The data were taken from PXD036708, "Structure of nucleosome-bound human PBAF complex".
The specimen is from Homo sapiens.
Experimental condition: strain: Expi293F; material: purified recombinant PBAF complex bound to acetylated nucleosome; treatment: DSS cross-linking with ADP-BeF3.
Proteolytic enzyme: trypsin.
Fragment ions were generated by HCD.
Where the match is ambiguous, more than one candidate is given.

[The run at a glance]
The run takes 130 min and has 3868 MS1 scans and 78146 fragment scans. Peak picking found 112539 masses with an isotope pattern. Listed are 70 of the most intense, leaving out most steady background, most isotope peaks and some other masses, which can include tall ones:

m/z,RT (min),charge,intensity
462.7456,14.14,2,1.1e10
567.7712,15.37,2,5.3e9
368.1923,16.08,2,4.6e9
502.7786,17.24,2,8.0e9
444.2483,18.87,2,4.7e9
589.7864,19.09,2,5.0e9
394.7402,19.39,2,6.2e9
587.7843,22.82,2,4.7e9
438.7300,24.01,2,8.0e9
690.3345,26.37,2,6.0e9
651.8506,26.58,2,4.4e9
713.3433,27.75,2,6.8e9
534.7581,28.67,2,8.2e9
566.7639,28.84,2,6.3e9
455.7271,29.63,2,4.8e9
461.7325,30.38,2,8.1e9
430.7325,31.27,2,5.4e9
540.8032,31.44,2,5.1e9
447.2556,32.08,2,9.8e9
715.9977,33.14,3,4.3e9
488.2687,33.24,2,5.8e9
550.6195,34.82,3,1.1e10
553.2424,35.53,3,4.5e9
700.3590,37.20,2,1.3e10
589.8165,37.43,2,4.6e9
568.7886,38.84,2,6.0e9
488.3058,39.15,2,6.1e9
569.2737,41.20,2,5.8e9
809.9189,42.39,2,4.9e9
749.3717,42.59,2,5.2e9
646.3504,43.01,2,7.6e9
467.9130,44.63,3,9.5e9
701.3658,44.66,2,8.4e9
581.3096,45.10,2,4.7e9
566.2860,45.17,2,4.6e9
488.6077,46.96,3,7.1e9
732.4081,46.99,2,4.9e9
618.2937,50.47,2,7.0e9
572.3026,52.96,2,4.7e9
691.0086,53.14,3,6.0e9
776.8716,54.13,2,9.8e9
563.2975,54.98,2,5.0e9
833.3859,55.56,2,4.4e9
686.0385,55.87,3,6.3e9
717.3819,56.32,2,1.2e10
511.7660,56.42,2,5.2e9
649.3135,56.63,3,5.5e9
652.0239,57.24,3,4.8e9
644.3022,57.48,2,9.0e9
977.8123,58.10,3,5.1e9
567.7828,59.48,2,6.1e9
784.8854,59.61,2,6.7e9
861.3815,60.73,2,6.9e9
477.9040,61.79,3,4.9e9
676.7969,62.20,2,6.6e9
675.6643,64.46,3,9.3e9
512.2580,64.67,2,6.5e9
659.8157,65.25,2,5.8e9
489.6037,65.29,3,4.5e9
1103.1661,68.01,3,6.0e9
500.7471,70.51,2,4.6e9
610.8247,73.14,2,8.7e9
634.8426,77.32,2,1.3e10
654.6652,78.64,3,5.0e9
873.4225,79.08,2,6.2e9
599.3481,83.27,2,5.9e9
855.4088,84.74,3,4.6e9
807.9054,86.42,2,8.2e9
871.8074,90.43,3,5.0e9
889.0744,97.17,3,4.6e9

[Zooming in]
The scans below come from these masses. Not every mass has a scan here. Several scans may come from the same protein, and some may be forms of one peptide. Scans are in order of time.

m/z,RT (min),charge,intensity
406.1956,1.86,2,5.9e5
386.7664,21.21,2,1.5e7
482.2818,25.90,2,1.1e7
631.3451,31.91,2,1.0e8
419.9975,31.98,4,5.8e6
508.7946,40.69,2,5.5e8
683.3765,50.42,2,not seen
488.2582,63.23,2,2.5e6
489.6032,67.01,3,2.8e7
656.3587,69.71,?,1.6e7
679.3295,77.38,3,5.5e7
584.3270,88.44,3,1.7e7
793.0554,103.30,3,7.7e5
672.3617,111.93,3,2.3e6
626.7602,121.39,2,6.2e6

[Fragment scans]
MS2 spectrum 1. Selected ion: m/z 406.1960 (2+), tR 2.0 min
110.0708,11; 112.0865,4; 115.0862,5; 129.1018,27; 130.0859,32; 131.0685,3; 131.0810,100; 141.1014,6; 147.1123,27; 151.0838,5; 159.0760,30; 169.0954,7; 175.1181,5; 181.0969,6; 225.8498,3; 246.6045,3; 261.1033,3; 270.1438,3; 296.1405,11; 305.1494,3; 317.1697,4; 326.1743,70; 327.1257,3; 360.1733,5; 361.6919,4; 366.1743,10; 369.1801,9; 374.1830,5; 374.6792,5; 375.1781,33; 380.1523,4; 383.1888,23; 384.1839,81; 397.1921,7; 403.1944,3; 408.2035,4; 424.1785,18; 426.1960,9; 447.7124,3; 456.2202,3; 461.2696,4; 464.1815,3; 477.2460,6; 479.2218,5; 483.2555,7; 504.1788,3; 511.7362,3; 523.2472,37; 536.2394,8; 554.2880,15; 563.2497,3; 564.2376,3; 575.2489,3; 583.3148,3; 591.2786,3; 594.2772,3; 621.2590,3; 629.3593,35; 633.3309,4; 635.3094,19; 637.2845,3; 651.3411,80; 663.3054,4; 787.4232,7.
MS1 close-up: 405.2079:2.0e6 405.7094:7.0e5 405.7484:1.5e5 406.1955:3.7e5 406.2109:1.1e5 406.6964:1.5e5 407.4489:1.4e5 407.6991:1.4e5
Sequence: no confident match

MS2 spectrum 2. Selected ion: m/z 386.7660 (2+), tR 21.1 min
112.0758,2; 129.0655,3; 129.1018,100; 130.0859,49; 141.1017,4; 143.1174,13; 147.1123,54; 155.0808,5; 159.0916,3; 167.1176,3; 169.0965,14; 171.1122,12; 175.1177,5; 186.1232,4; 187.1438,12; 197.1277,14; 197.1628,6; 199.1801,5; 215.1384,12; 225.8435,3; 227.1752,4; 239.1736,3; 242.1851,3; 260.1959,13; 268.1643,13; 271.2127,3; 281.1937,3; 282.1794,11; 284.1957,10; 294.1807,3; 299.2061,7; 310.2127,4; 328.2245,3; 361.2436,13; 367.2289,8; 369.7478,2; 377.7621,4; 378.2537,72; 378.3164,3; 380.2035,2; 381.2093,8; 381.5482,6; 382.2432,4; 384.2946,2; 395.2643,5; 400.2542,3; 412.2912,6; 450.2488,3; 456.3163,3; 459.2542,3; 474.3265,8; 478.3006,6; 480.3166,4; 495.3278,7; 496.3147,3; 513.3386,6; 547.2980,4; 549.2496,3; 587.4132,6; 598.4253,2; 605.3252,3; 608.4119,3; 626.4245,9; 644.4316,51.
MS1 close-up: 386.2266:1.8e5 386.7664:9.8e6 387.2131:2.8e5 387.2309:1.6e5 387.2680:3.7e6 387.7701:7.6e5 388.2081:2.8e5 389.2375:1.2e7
Sequence: KIGLTIK
Match probability: 65%
Could also be: KIGLITK (confidence 10%); GLKTILK (confidence 5%); something unlisted (confidence 20%)
Assigned peaks, assuming the first: 147.1123 = y1 | 260.1959 = y2 | 361.2436 = y3 | 474.3265 = y4 | 644.4316 = y6 | 242.1851 = b2 | 299.2061 = b3 | 412.2912 = b4 | 513.3386 = b5 | 626.4245 = b6 | 129.1018 = y1-18 | 130.0859 = y1-17 | 456.3163 = y4-18 | 281.1937 = b3-18 | 282.1794 = b3-17 | 395.2643 = b4-17 | 495.3278 = b5-18 | 496.3147 = b5-17 | 608.4119 = b6-18 | 271.2127 = a3 | 384.2946 = a4 | 598.4253 = a6 | 377.7621 = precursor-18^2 | 378.2537 = precursor-17^2 | 143.1174 = internal IG-28 | 171.1122 = internal IG | 187.1438 = internal LT-28 | 197.1277 = internal LT-18 | 215.1384 = internal LT | 284.1957 = internal IGL | 310.2127 = internal LTI-18 | 328.2245 = internal LTI

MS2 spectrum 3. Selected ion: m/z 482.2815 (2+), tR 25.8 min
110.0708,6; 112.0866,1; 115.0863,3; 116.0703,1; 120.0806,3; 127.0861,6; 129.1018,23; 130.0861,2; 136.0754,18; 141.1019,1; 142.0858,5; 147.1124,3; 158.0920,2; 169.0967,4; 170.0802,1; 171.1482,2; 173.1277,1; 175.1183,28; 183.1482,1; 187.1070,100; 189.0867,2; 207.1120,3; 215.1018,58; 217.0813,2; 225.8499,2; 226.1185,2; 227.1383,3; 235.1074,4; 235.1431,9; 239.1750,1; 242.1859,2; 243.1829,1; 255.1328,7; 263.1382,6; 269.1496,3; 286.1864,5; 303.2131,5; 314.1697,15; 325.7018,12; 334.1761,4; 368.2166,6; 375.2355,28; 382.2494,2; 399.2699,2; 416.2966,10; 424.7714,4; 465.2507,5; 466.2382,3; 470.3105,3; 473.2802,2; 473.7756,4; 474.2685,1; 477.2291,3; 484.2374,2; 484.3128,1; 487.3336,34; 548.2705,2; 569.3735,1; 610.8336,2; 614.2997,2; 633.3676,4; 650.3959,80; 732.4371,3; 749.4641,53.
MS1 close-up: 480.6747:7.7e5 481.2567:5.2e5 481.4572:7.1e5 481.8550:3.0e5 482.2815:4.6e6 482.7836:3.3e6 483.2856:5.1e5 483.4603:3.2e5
Sequence: DVVYALKR
Match probability: 99%
Assigned peaks: 175.1183 = y1 | 303.2131 = y2 | 416.2966 = y3 | 487.3336 = y4 | 650.3959 = y5 | 325.7018 = y5^2 | 749.4641 = y6 | 375.2355 = y6^2 | 424.7714 = y7^2 | 215.1018 = b2 | 314.1697 = b3 | 477.2291 = b4 | 548.2705 = b5 | 158.0920 = y1-17 | 286.1864 = y2-17 | 399.2699 = y3-17 | 470.3105 = y4-17 | 633.3676 = y5-17 | 732.4371 = y6-17 | 187.1070 = a2 | 473.2802 = precursor-18^2 | 207.1120 = internal YA-28 | 235.1074 = internal YA | 235.1431 = internal VY-28 | 242.1859 = internal LK | 263.1382 = internal VY | 334.1761 = internal VYA | 112.0866 = imm R-17 | 136.0754 = imm Y

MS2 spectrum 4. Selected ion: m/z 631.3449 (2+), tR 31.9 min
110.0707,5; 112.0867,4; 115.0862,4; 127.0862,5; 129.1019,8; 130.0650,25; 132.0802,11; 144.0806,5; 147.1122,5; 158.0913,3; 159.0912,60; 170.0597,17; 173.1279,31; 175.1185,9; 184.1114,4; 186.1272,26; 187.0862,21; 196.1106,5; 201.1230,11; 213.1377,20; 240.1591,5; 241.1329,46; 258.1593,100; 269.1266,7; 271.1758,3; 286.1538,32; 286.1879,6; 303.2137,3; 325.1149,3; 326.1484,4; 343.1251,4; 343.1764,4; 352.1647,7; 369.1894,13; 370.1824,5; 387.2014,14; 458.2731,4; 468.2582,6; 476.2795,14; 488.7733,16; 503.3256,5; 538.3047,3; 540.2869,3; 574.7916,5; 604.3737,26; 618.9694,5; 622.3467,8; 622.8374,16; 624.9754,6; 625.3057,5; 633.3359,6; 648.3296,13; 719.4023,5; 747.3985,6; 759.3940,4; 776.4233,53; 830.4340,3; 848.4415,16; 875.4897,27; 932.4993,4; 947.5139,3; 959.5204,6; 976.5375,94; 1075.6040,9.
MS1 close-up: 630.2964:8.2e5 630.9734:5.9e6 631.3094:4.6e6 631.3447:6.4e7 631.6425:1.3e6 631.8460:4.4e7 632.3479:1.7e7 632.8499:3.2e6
Sequence: WSIVASDVTKR
Match probability: 99%
Assigned peaks: 175.1185 = y1 | 303.2137 = y2 | 503.3256 = y4 | 776.4233 = y7 | 875.4897 = y8 | 1075.6040 = y10 | 538.3047 = y10^2 | 387.2014 = b3 | 158.0913 = y1-17 | 286.1879 = y2-17 | 759.3940 = y7-17 | 369.1894 = b3-18 | 468.2582 = b4-18 | 622.3467 = precursor-18^2 | 622.8374 = precursor-17^2 | 112.0867 = imm R-17 | 159.0912 = imm W

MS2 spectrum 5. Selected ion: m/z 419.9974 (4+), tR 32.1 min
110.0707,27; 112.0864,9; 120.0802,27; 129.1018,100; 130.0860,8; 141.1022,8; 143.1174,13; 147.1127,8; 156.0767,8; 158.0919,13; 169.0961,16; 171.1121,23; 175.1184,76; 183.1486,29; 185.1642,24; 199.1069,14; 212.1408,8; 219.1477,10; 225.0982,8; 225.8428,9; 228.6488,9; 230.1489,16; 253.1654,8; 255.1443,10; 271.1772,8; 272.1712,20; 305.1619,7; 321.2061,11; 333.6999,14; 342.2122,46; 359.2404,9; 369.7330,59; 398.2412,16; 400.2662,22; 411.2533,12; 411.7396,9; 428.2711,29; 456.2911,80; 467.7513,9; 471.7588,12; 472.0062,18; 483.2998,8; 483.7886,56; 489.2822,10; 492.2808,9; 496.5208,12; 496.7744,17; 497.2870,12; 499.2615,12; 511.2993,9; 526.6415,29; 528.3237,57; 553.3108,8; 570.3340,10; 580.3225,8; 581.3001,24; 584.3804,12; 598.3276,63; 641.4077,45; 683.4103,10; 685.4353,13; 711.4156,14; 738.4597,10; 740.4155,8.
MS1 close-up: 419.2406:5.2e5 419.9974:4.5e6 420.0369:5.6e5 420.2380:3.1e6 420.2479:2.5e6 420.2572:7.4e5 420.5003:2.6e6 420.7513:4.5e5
Sequence: VLRDNIQ[-17.0265]GITKPAIR
Match probability: 90%
Assigned peaks: 175.1184 = y1 | 359.2404 = y3 | 456.2911 = y4 | 228.6488 = y4^2 | 584.3804 = y5 | 685.4353 = y6 | 428.2711 = y8^2 | 483.7886 = y9^2 | 526.6415 = y14^3 | 598.3276 = b5 | 711.4156 = b6 | 496.7744 = b9^2 | 158.0919 = y1-17 | 271.1772 = y2-17 | 342.2122 = y3-17 | 580.3225 = b5-18 | 581.3001 = b5-17 | 185.1642 = a2 | 570.3340 = a5 | 141.1022 = internal PA-28 | 143.1174 = internal GI-28 | 169.0961 = internal PA | 171.1121 = internal GI | 212.1408 = internal TK-18 | 230.1489 = internal TK | 398.2412 = internal TKPA | 499.2615 = internal LRDN | 112.0864 = imm R-17

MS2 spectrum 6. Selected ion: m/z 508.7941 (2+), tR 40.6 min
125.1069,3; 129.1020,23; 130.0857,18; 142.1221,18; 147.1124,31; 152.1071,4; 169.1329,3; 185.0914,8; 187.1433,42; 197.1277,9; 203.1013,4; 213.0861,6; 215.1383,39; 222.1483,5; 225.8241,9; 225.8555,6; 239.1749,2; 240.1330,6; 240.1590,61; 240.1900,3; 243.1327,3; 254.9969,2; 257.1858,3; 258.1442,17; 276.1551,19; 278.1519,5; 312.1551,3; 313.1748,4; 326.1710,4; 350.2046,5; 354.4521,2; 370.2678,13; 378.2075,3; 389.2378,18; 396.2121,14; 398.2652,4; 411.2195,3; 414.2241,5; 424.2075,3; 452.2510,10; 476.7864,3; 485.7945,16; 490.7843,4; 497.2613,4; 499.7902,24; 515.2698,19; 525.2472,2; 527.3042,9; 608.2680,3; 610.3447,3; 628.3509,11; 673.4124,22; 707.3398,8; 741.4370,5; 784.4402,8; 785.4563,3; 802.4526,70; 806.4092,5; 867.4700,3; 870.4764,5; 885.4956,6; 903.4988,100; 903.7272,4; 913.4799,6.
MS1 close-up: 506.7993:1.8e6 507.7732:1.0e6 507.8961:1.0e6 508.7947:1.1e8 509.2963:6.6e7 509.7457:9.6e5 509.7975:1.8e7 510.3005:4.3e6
Sequence: ITHYIIEK
Match probability: 90%
Assigned peaks: 147.1124 = y1 | 276.1551 = y2 | 389.2378 = y3 | 802.4526 = y6 | 903.4988 = y7 | 452.2510 = y7^2 | 215.1383 = b2 | 515.2698 = b4 | 628.3509 = b5 | 741.4370 = b6 | 870.4764 = b7 | 129.1020 = y1-18 | 130.0857 = y1-17 | 258.1442 = y2-18 | 784.4402 = y6-18 | 885.4956 = y7-18 | 197.1277 = b2-18 | 497.2613 = b4-18 | 610.3447 = b5-18 | 187.1433 = a2 | 499.7902 = precursor-18^2 | 243.1327 = internal IE | 527.3042 = internal HYII

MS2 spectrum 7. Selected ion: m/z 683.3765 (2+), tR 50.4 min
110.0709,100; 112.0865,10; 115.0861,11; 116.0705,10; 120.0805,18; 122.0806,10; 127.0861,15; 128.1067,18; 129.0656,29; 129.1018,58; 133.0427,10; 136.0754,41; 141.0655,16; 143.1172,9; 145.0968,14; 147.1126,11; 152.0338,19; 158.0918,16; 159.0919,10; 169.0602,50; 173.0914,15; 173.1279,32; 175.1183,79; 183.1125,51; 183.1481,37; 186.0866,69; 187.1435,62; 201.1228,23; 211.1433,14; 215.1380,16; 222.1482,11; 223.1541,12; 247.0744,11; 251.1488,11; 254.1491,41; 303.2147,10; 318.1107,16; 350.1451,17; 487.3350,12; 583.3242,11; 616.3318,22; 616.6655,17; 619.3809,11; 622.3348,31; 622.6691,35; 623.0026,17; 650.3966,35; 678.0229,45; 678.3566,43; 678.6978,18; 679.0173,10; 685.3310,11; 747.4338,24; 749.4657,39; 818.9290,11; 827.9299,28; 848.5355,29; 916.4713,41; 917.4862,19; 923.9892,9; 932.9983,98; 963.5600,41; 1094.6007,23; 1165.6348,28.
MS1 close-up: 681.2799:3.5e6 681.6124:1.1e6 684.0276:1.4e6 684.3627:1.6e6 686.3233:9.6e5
Relative to scan 3, the neutral mass is about 402.19 Da heavier. Shared peaks include that scan's y1, y2, y4, y5 and y6.
Sequence: VTAMDVVYALKR
Match probability: 99%
Assigned peaks: 175.1183 = y1 | 303.2147 = y2 | 487.3350 = y4 | 650.3966 = y5 | 749.4657 = y6 | 848.5355 = y7 | 963.5600 = y8 | 1094.6007 = y9 | 1165.6348 = y10 | 583.3242 = y10^2 | 201.1228 = b2 | 158.0918 = y1-17 | 183.1125 = b2-18 | 254.1491 = b3-18 | 173.1279 = a2 | 318.1107 = internal AMD | 112.0865 = imm R-17 | 136.0754 = imm Y

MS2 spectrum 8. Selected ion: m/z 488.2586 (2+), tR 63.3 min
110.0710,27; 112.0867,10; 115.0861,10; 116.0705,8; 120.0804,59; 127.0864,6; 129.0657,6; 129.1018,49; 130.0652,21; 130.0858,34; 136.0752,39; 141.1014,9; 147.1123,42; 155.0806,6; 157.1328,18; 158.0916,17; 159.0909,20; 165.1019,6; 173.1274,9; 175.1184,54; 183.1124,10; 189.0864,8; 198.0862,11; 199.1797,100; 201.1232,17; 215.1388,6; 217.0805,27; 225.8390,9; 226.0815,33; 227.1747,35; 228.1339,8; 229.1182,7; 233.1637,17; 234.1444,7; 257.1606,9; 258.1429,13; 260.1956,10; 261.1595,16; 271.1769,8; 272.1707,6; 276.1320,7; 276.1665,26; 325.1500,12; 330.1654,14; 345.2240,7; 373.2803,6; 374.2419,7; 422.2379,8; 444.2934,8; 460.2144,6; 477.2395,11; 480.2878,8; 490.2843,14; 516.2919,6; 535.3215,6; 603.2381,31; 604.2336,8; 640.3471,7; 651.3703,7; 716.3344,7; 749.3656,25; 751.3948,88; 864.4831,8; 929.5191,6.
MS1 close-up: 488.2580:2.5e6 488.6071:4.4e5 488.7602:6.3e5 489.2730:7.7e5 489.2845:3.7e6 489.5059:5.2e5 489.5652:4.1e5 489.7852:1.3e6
Sequence: QD[-18.0106]VYDLLK
Match probability: 85%
Could also be: something unlisted (confidence 15%)
Assigned peaks: 147.1123 = y1 | 260.1956 = y2 | 373.2803 = y3 | 651.3703 = y5 | 226.0815 = b2 | 325.1500 = b3 | 603.2381 = b5 | 129.1018 = y1-18 | 130.0858 = y1-17 | 198.0862 = a2 | 136.0752 = imm Y

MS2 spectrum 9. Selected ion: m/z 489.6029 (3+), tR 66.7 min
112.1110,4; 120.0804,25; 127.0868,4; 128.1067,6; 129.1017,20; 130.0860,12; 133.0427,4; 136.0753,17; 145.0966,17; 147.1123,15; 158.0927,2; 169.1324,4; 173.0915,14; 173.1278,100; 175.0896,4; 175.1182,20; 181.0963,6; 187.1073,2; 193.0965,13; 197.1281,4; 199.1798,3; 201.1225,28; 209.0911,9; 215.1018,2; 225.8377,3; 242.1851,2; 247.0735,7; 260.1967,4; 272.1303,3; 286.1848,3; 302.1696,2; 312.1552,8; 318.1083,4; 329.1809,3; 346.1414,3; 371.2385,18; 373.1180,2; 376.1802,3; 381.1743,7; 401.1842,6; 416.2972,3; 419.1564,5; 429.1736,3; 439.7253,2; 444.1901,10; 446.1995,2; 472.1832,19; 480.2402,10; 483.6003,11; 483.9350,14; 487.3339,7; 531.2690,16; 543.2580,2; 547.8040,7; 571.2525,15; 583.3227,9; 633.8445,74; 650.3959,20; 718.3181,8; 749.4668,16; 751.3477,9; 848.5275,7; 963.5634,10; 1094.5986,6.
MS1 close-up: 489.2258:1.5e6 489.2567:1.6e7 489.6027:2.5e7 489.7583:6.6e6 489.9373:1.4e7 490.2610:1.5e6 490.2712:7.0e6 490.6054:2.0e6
Relative to scan 7, the neutral mass is about 101.05 Da heavier. The peaks in common include scan 7's y1, y4, y5, y6, y7, y8, y9 and y10^2. Moved by the same mass: that scan's b2 to 302.1696 (b3 here).
Sequence: TVTAMDVVYALKR
Match probability: 99%
Assigned peaks: 175.1182 = y1 | 416.2972 = y3 | 487.3339 = y4 | 650.3959 = y5 | 749.4668 = y6 | 848.5275 = y7 | 963.5634 = y8 | 1094.5986 = y9 | 547.8040 = y9^2 | 583.3227 = y10^2 | 633.8445 = y11^2 | 201.1225 = b2 | 302.1696 = b3 | 158.0927 = y1-17 | 286.1848 = y2-17 | 173.1278 = a2 | 483.6003 = precursor-18^3 | 145.0966 = internal TA-28 | 173.0915 = internal TA | 187.1073 = internal DV-28 | 215.1018 = internal DV | 242.1851 = internal LK | 247.0735 = internal MD | 318.1083 = internal AMD | 346.1414 = internal MDV | 419.1564 = internal TAMD | 136.0753 = imm Y | 483.9350 = precursor-18^3 iso1

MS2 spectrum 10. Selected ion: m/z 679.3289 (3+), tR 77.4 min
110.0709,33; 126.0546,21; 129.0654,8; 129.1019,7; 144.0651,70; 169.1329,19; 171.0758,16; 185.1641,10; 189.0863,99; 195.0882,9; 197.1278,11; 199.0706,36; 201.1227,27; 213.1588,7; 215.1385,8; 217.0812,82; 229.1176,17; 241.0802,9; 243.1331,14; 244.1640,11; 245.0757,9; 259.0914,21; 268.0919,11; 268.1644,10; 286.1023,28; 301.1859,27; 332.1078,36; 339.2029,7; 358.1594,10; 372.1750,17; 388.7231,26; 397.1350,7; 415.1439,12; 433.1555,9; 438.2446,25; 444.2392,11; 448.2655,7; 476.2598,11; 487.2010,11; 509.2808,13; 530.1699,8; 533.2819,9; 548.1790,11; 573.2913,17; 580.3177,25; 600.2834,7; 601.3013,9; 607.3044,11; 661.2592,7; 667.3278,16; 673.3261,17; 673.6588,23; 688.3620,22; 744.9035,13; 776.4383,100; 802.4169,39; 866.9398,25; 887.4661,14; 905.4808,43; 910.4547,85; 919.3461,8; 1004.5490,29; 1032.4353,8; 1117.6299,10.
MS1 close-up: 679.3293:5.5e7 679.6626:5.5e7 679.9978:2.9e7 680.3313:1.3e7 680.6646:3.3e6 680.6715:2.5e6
Sequence: DTSEDIEELVEPVAAHGPK
Match probability: 99%
Assigned peaks: 244.1640 = y2 | 301.1859 = y3 | 438.2446 = y4 | 509.2808 = y5 | 580.3177 = y6 | 776.4383 = y8 | 388.7231 = y8^2 | 905.4808 = y9 | 1004.5490 = y10 | 1117.6299 = y11 | 688.3620 = y13^2 | 744.9035 = y14^2 | 802.4169 = y15^2 | 866.9398 = y16^2 | 910.4547 = y17^2 | 607.3044 = y17^3 | 217.0812 = b2 | 433.1555 = b4 | 548.1790 = b5 | 661.2592 = b6 | 919.3461 = b8 | 1032.4353 = b9 | 129.1019 = y1-18 | 887.4661 = y9-18 | 444.2392 = y9-18^2 | 199.0706 = b2-18 | 286.1023 = b3-18 | 415.1439 = b4-18 | 530.1699 = b5-18 | 189.0863 = a2 | 673.3261 = precursor-18^3 | 673.6588 = precursor-17^3 | 169.1329 = internal PV-28 | 185.1641 = internal LV-28 | 195.0882 = internal HG | 197.1278 = internal PV | 201.1227 = internal DI-28 | 213.1588 = internal LV | 215.1385 = internal IE-28 | 229.1176 = internal DI | 241.0802 = internal EE-18 | 243.1331 = internal IE | 245.0757 = internal ED | 259.0914 = internal EE | 268.1644 = internal PVA | 332.1078 = internal SED | 339.2029 = internal PVAA | 358.1594 = internal EDI | 372.1750 = internal IEE | 476.2598 = internal PVAAH | 487.2010 = internal EDIE | 533.2819 = internal PVAAHG | 110.0709 = imm H

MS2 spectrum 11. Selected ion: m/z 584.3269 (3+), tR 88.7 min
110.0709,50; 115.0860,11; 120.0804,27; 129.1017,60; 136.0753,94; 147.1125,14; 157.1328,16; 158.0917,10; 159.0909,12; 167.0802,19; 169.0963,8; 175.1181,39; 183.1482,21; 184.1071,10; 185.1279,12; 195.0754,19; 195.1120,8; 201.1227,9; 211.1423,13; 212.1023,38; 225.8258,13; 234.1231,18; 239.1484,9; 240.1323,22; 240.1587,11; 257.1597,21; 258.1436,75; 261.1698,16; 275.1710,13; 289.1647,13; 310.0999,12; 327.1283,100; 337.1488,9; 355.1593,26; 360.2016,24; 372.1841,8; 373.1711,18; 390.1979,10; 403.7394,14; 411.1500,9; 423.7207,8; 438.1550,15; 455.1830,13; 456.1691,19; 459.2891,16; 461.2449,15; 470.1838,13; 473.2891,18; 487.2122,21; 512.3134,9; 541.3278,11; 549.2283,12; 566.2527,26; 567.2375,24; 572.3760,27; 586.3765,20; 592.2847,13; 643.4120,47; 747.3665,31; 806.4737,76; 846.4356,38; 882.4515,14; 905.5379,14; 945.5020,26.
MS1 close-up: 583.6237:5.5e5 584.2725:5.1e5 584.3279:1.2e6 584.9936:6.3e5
Sequence: IDEKNFVVVMVTKTK
Match probability: 40%
Could also be: something unlisted (confidence 60%)
Assigned peaks: 147.1125 = y1 | 806.4737 = y7 | 403.7394 = y7^2 | 905.5379 = y8 | 747.3665 = b6 | 846.4356 = b7 | 423.7207 = b7^2 | 945.5020 = b8 | 129.1017 = y1-18 | 459.2891 = y4-18 | 201.1227 = a2 | 120.0804 = imm F

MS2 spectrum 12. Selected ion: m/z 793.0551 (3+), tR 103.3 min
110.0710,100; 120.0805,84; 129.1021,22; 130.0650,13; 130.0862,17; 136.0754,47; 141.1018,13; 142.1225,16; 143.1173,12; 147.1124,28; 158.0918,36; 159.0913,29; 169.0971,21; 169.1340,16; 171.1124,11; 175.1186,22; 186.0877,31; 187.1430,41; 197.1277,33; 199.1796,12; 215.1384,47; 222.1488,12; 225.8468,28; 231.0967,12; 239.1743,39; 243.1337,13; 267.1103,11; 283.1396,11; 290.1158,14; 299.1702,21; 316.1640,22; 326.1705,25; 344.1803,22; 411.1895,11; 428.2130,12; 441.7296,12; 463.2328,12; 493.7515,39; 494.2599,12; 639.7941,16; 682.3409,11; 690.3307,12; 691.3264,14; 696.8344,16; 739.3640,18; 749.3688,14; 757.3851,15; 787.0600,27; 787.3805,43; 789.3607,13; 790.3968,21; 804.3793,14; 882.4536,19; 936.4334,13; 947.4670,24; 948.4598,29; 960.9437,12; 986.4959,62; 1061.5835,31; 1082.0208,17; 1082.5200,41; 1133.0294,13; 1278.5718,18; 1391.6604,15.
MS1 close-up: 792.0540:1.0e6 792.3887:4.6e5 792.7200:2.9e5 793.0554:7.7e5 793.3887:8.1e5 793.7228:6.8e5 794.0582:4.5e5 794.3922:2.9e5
Sequence: no reliable match

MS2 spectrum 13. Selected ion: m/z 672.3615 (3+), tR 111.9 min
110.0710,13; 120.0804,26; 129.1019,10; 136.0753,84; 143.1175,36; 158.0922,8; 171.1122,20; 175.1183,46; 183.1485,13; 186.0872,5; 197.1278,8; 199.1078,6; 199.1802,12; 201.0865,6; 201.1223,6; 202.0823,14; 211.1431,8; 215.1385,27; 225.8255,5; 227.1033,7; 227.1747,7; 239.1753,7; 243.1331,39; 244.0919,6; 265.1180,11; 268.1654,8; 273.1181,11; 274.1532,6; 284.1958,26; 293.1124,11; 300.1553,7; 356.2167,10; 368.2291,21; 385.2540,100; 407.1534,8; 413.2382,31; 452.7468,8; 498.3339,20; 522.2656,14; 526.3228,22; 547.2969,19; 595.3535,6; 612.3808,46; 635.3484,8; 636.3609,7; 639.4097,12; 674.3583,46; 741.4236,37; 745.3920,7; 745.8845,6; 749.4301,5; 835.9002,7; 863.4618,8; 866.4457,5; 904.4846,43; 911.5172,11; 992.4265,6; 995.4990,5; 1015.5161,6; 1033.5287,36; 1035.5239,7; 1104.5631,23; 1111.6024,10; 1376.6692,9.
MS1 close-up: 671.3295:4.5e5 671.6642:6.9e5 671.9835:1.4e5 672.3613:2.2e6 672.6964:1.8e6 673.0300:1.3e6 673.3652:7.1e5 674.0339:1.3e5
Sequence: GLIEIISNAAEYENIPIR
Match probability: 99%
Assigned peaks: 175.1183 = y1 | 385.2540 = y3 | 498.3339 = y4 | 612.3808 = y5 | 741.4236 = y6 | 904.4846 = y7 | 452.7468 = y7^2 | 1033.5287 = y8 | 1104.5631 = y9 | 1376.6692 = y12 | 866.4457 = y15^2 | 171.1122 = b2 | 284.1958 = b3 | 413.2382 = b4 | 526.3228 = b5 | 639.4097 = b6 | 911.5172 = b9 | 1111.6024 = b11 | 158.0922 = y1-17 | 368.2291 = y3-17 | 595.3535 = y5-17 | 1015.5161 = y8-18 | 143.1175 = a2 | 183.1485 = internal IP-28 | 186.0872 = internal NA | 199.1802 = internal LI-28 | 201.0865 = internal AE | 201.1223 = internal IS | 202.0823 = internal SN | 211.1431 = internal IP | 215.1385 = internal IE-28 | 227.1747 = internal LI | 243.1331 = internal IE | 244.0919 = internal EN | 265.1180 = internal EY-28 | 273.1181 = internal SNA | 293.1124 = internal EY | 356.2167 = internal LIE | 407.1534 = internal YEN | 136.0753 = imm Y

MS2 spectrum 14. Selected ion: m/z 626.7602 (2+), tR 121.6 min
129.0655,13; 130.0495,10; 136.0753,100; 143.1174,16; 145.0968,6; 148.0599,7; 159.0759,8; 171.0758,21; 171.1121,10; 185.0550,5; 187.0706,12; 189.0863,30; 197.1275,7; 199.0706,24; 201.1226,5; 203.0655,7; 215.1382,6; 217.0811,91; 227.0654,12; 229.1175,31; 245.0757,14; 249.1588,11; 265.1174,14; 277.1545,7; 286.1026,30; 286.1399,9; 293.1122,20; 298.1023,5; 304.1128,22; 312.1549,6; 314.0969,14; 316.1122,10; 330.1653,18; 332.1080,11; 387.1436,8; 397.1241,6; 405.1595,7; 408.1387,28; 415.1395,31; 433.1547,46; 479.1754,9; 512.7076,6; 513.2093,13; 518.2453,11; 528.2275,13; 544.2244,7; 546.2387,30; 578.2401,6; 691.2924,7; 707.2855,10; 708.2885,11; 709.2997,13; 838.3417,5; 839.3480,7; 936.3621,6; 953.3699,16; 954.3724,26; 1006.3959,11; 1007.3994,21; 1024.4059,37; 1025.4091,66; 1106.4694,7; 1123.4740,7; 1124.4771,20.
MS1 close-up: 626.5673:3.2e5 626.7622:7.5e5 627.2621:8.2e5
Sequence: no peptide assigned

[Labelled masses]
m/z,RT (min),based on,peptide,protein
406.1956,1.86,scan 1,no label,-
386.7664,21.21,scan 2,KIGLTIK (uncertain),-
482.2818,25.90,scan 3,DVVYALKR,H4C1
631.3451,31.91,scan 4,WSIVASDVTKR,TTN
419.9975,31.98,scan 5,VLRDNIQ[-17.0265]GITKPAIR,H4C1
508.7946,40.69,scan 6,ITHYIIEK,TTN
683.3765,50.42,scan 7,VTAMDVVYALKR,H4C1
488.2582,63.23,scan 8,QD[-18.0106]VYDLLK,PSMD1
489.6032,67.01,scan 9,TVTAMDVVYALKR,H4C1
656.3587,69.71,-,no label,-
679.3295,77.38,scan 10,DTSEDIEELVEPVAAHGPK,PSMD1
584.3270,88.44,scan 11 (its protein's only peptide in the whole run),IDEKNFVVVMVTKTK (only a guess),"RAD23A, if the peptide is right (rests on one peptide)"
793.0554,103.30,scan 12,no label,-
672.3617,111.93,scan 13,GLIEIISNAAEYENIPIR,SNRNP200
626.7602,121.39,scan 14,no label,-

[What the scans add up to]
- Scans 3, 5, 7 and 9: 4 peptides of Histone H4 (H4C1, P62805). These scans cover residues 22-36 and 81-93 of its 103 residues.
- Scans 4 and 6: 2 peptides of Titin (TTN, Q8WZ42). These scans cover residues 18975-18985 and 29011-29018 of its 34350 residues.
- Scans 8 and 10: 2 peptides of 26S proteasome non-ATPase regulatory subunit 1 (PSMD1, Q99460). These scans cover residues 491-498 and 916-934 of its 953 residues.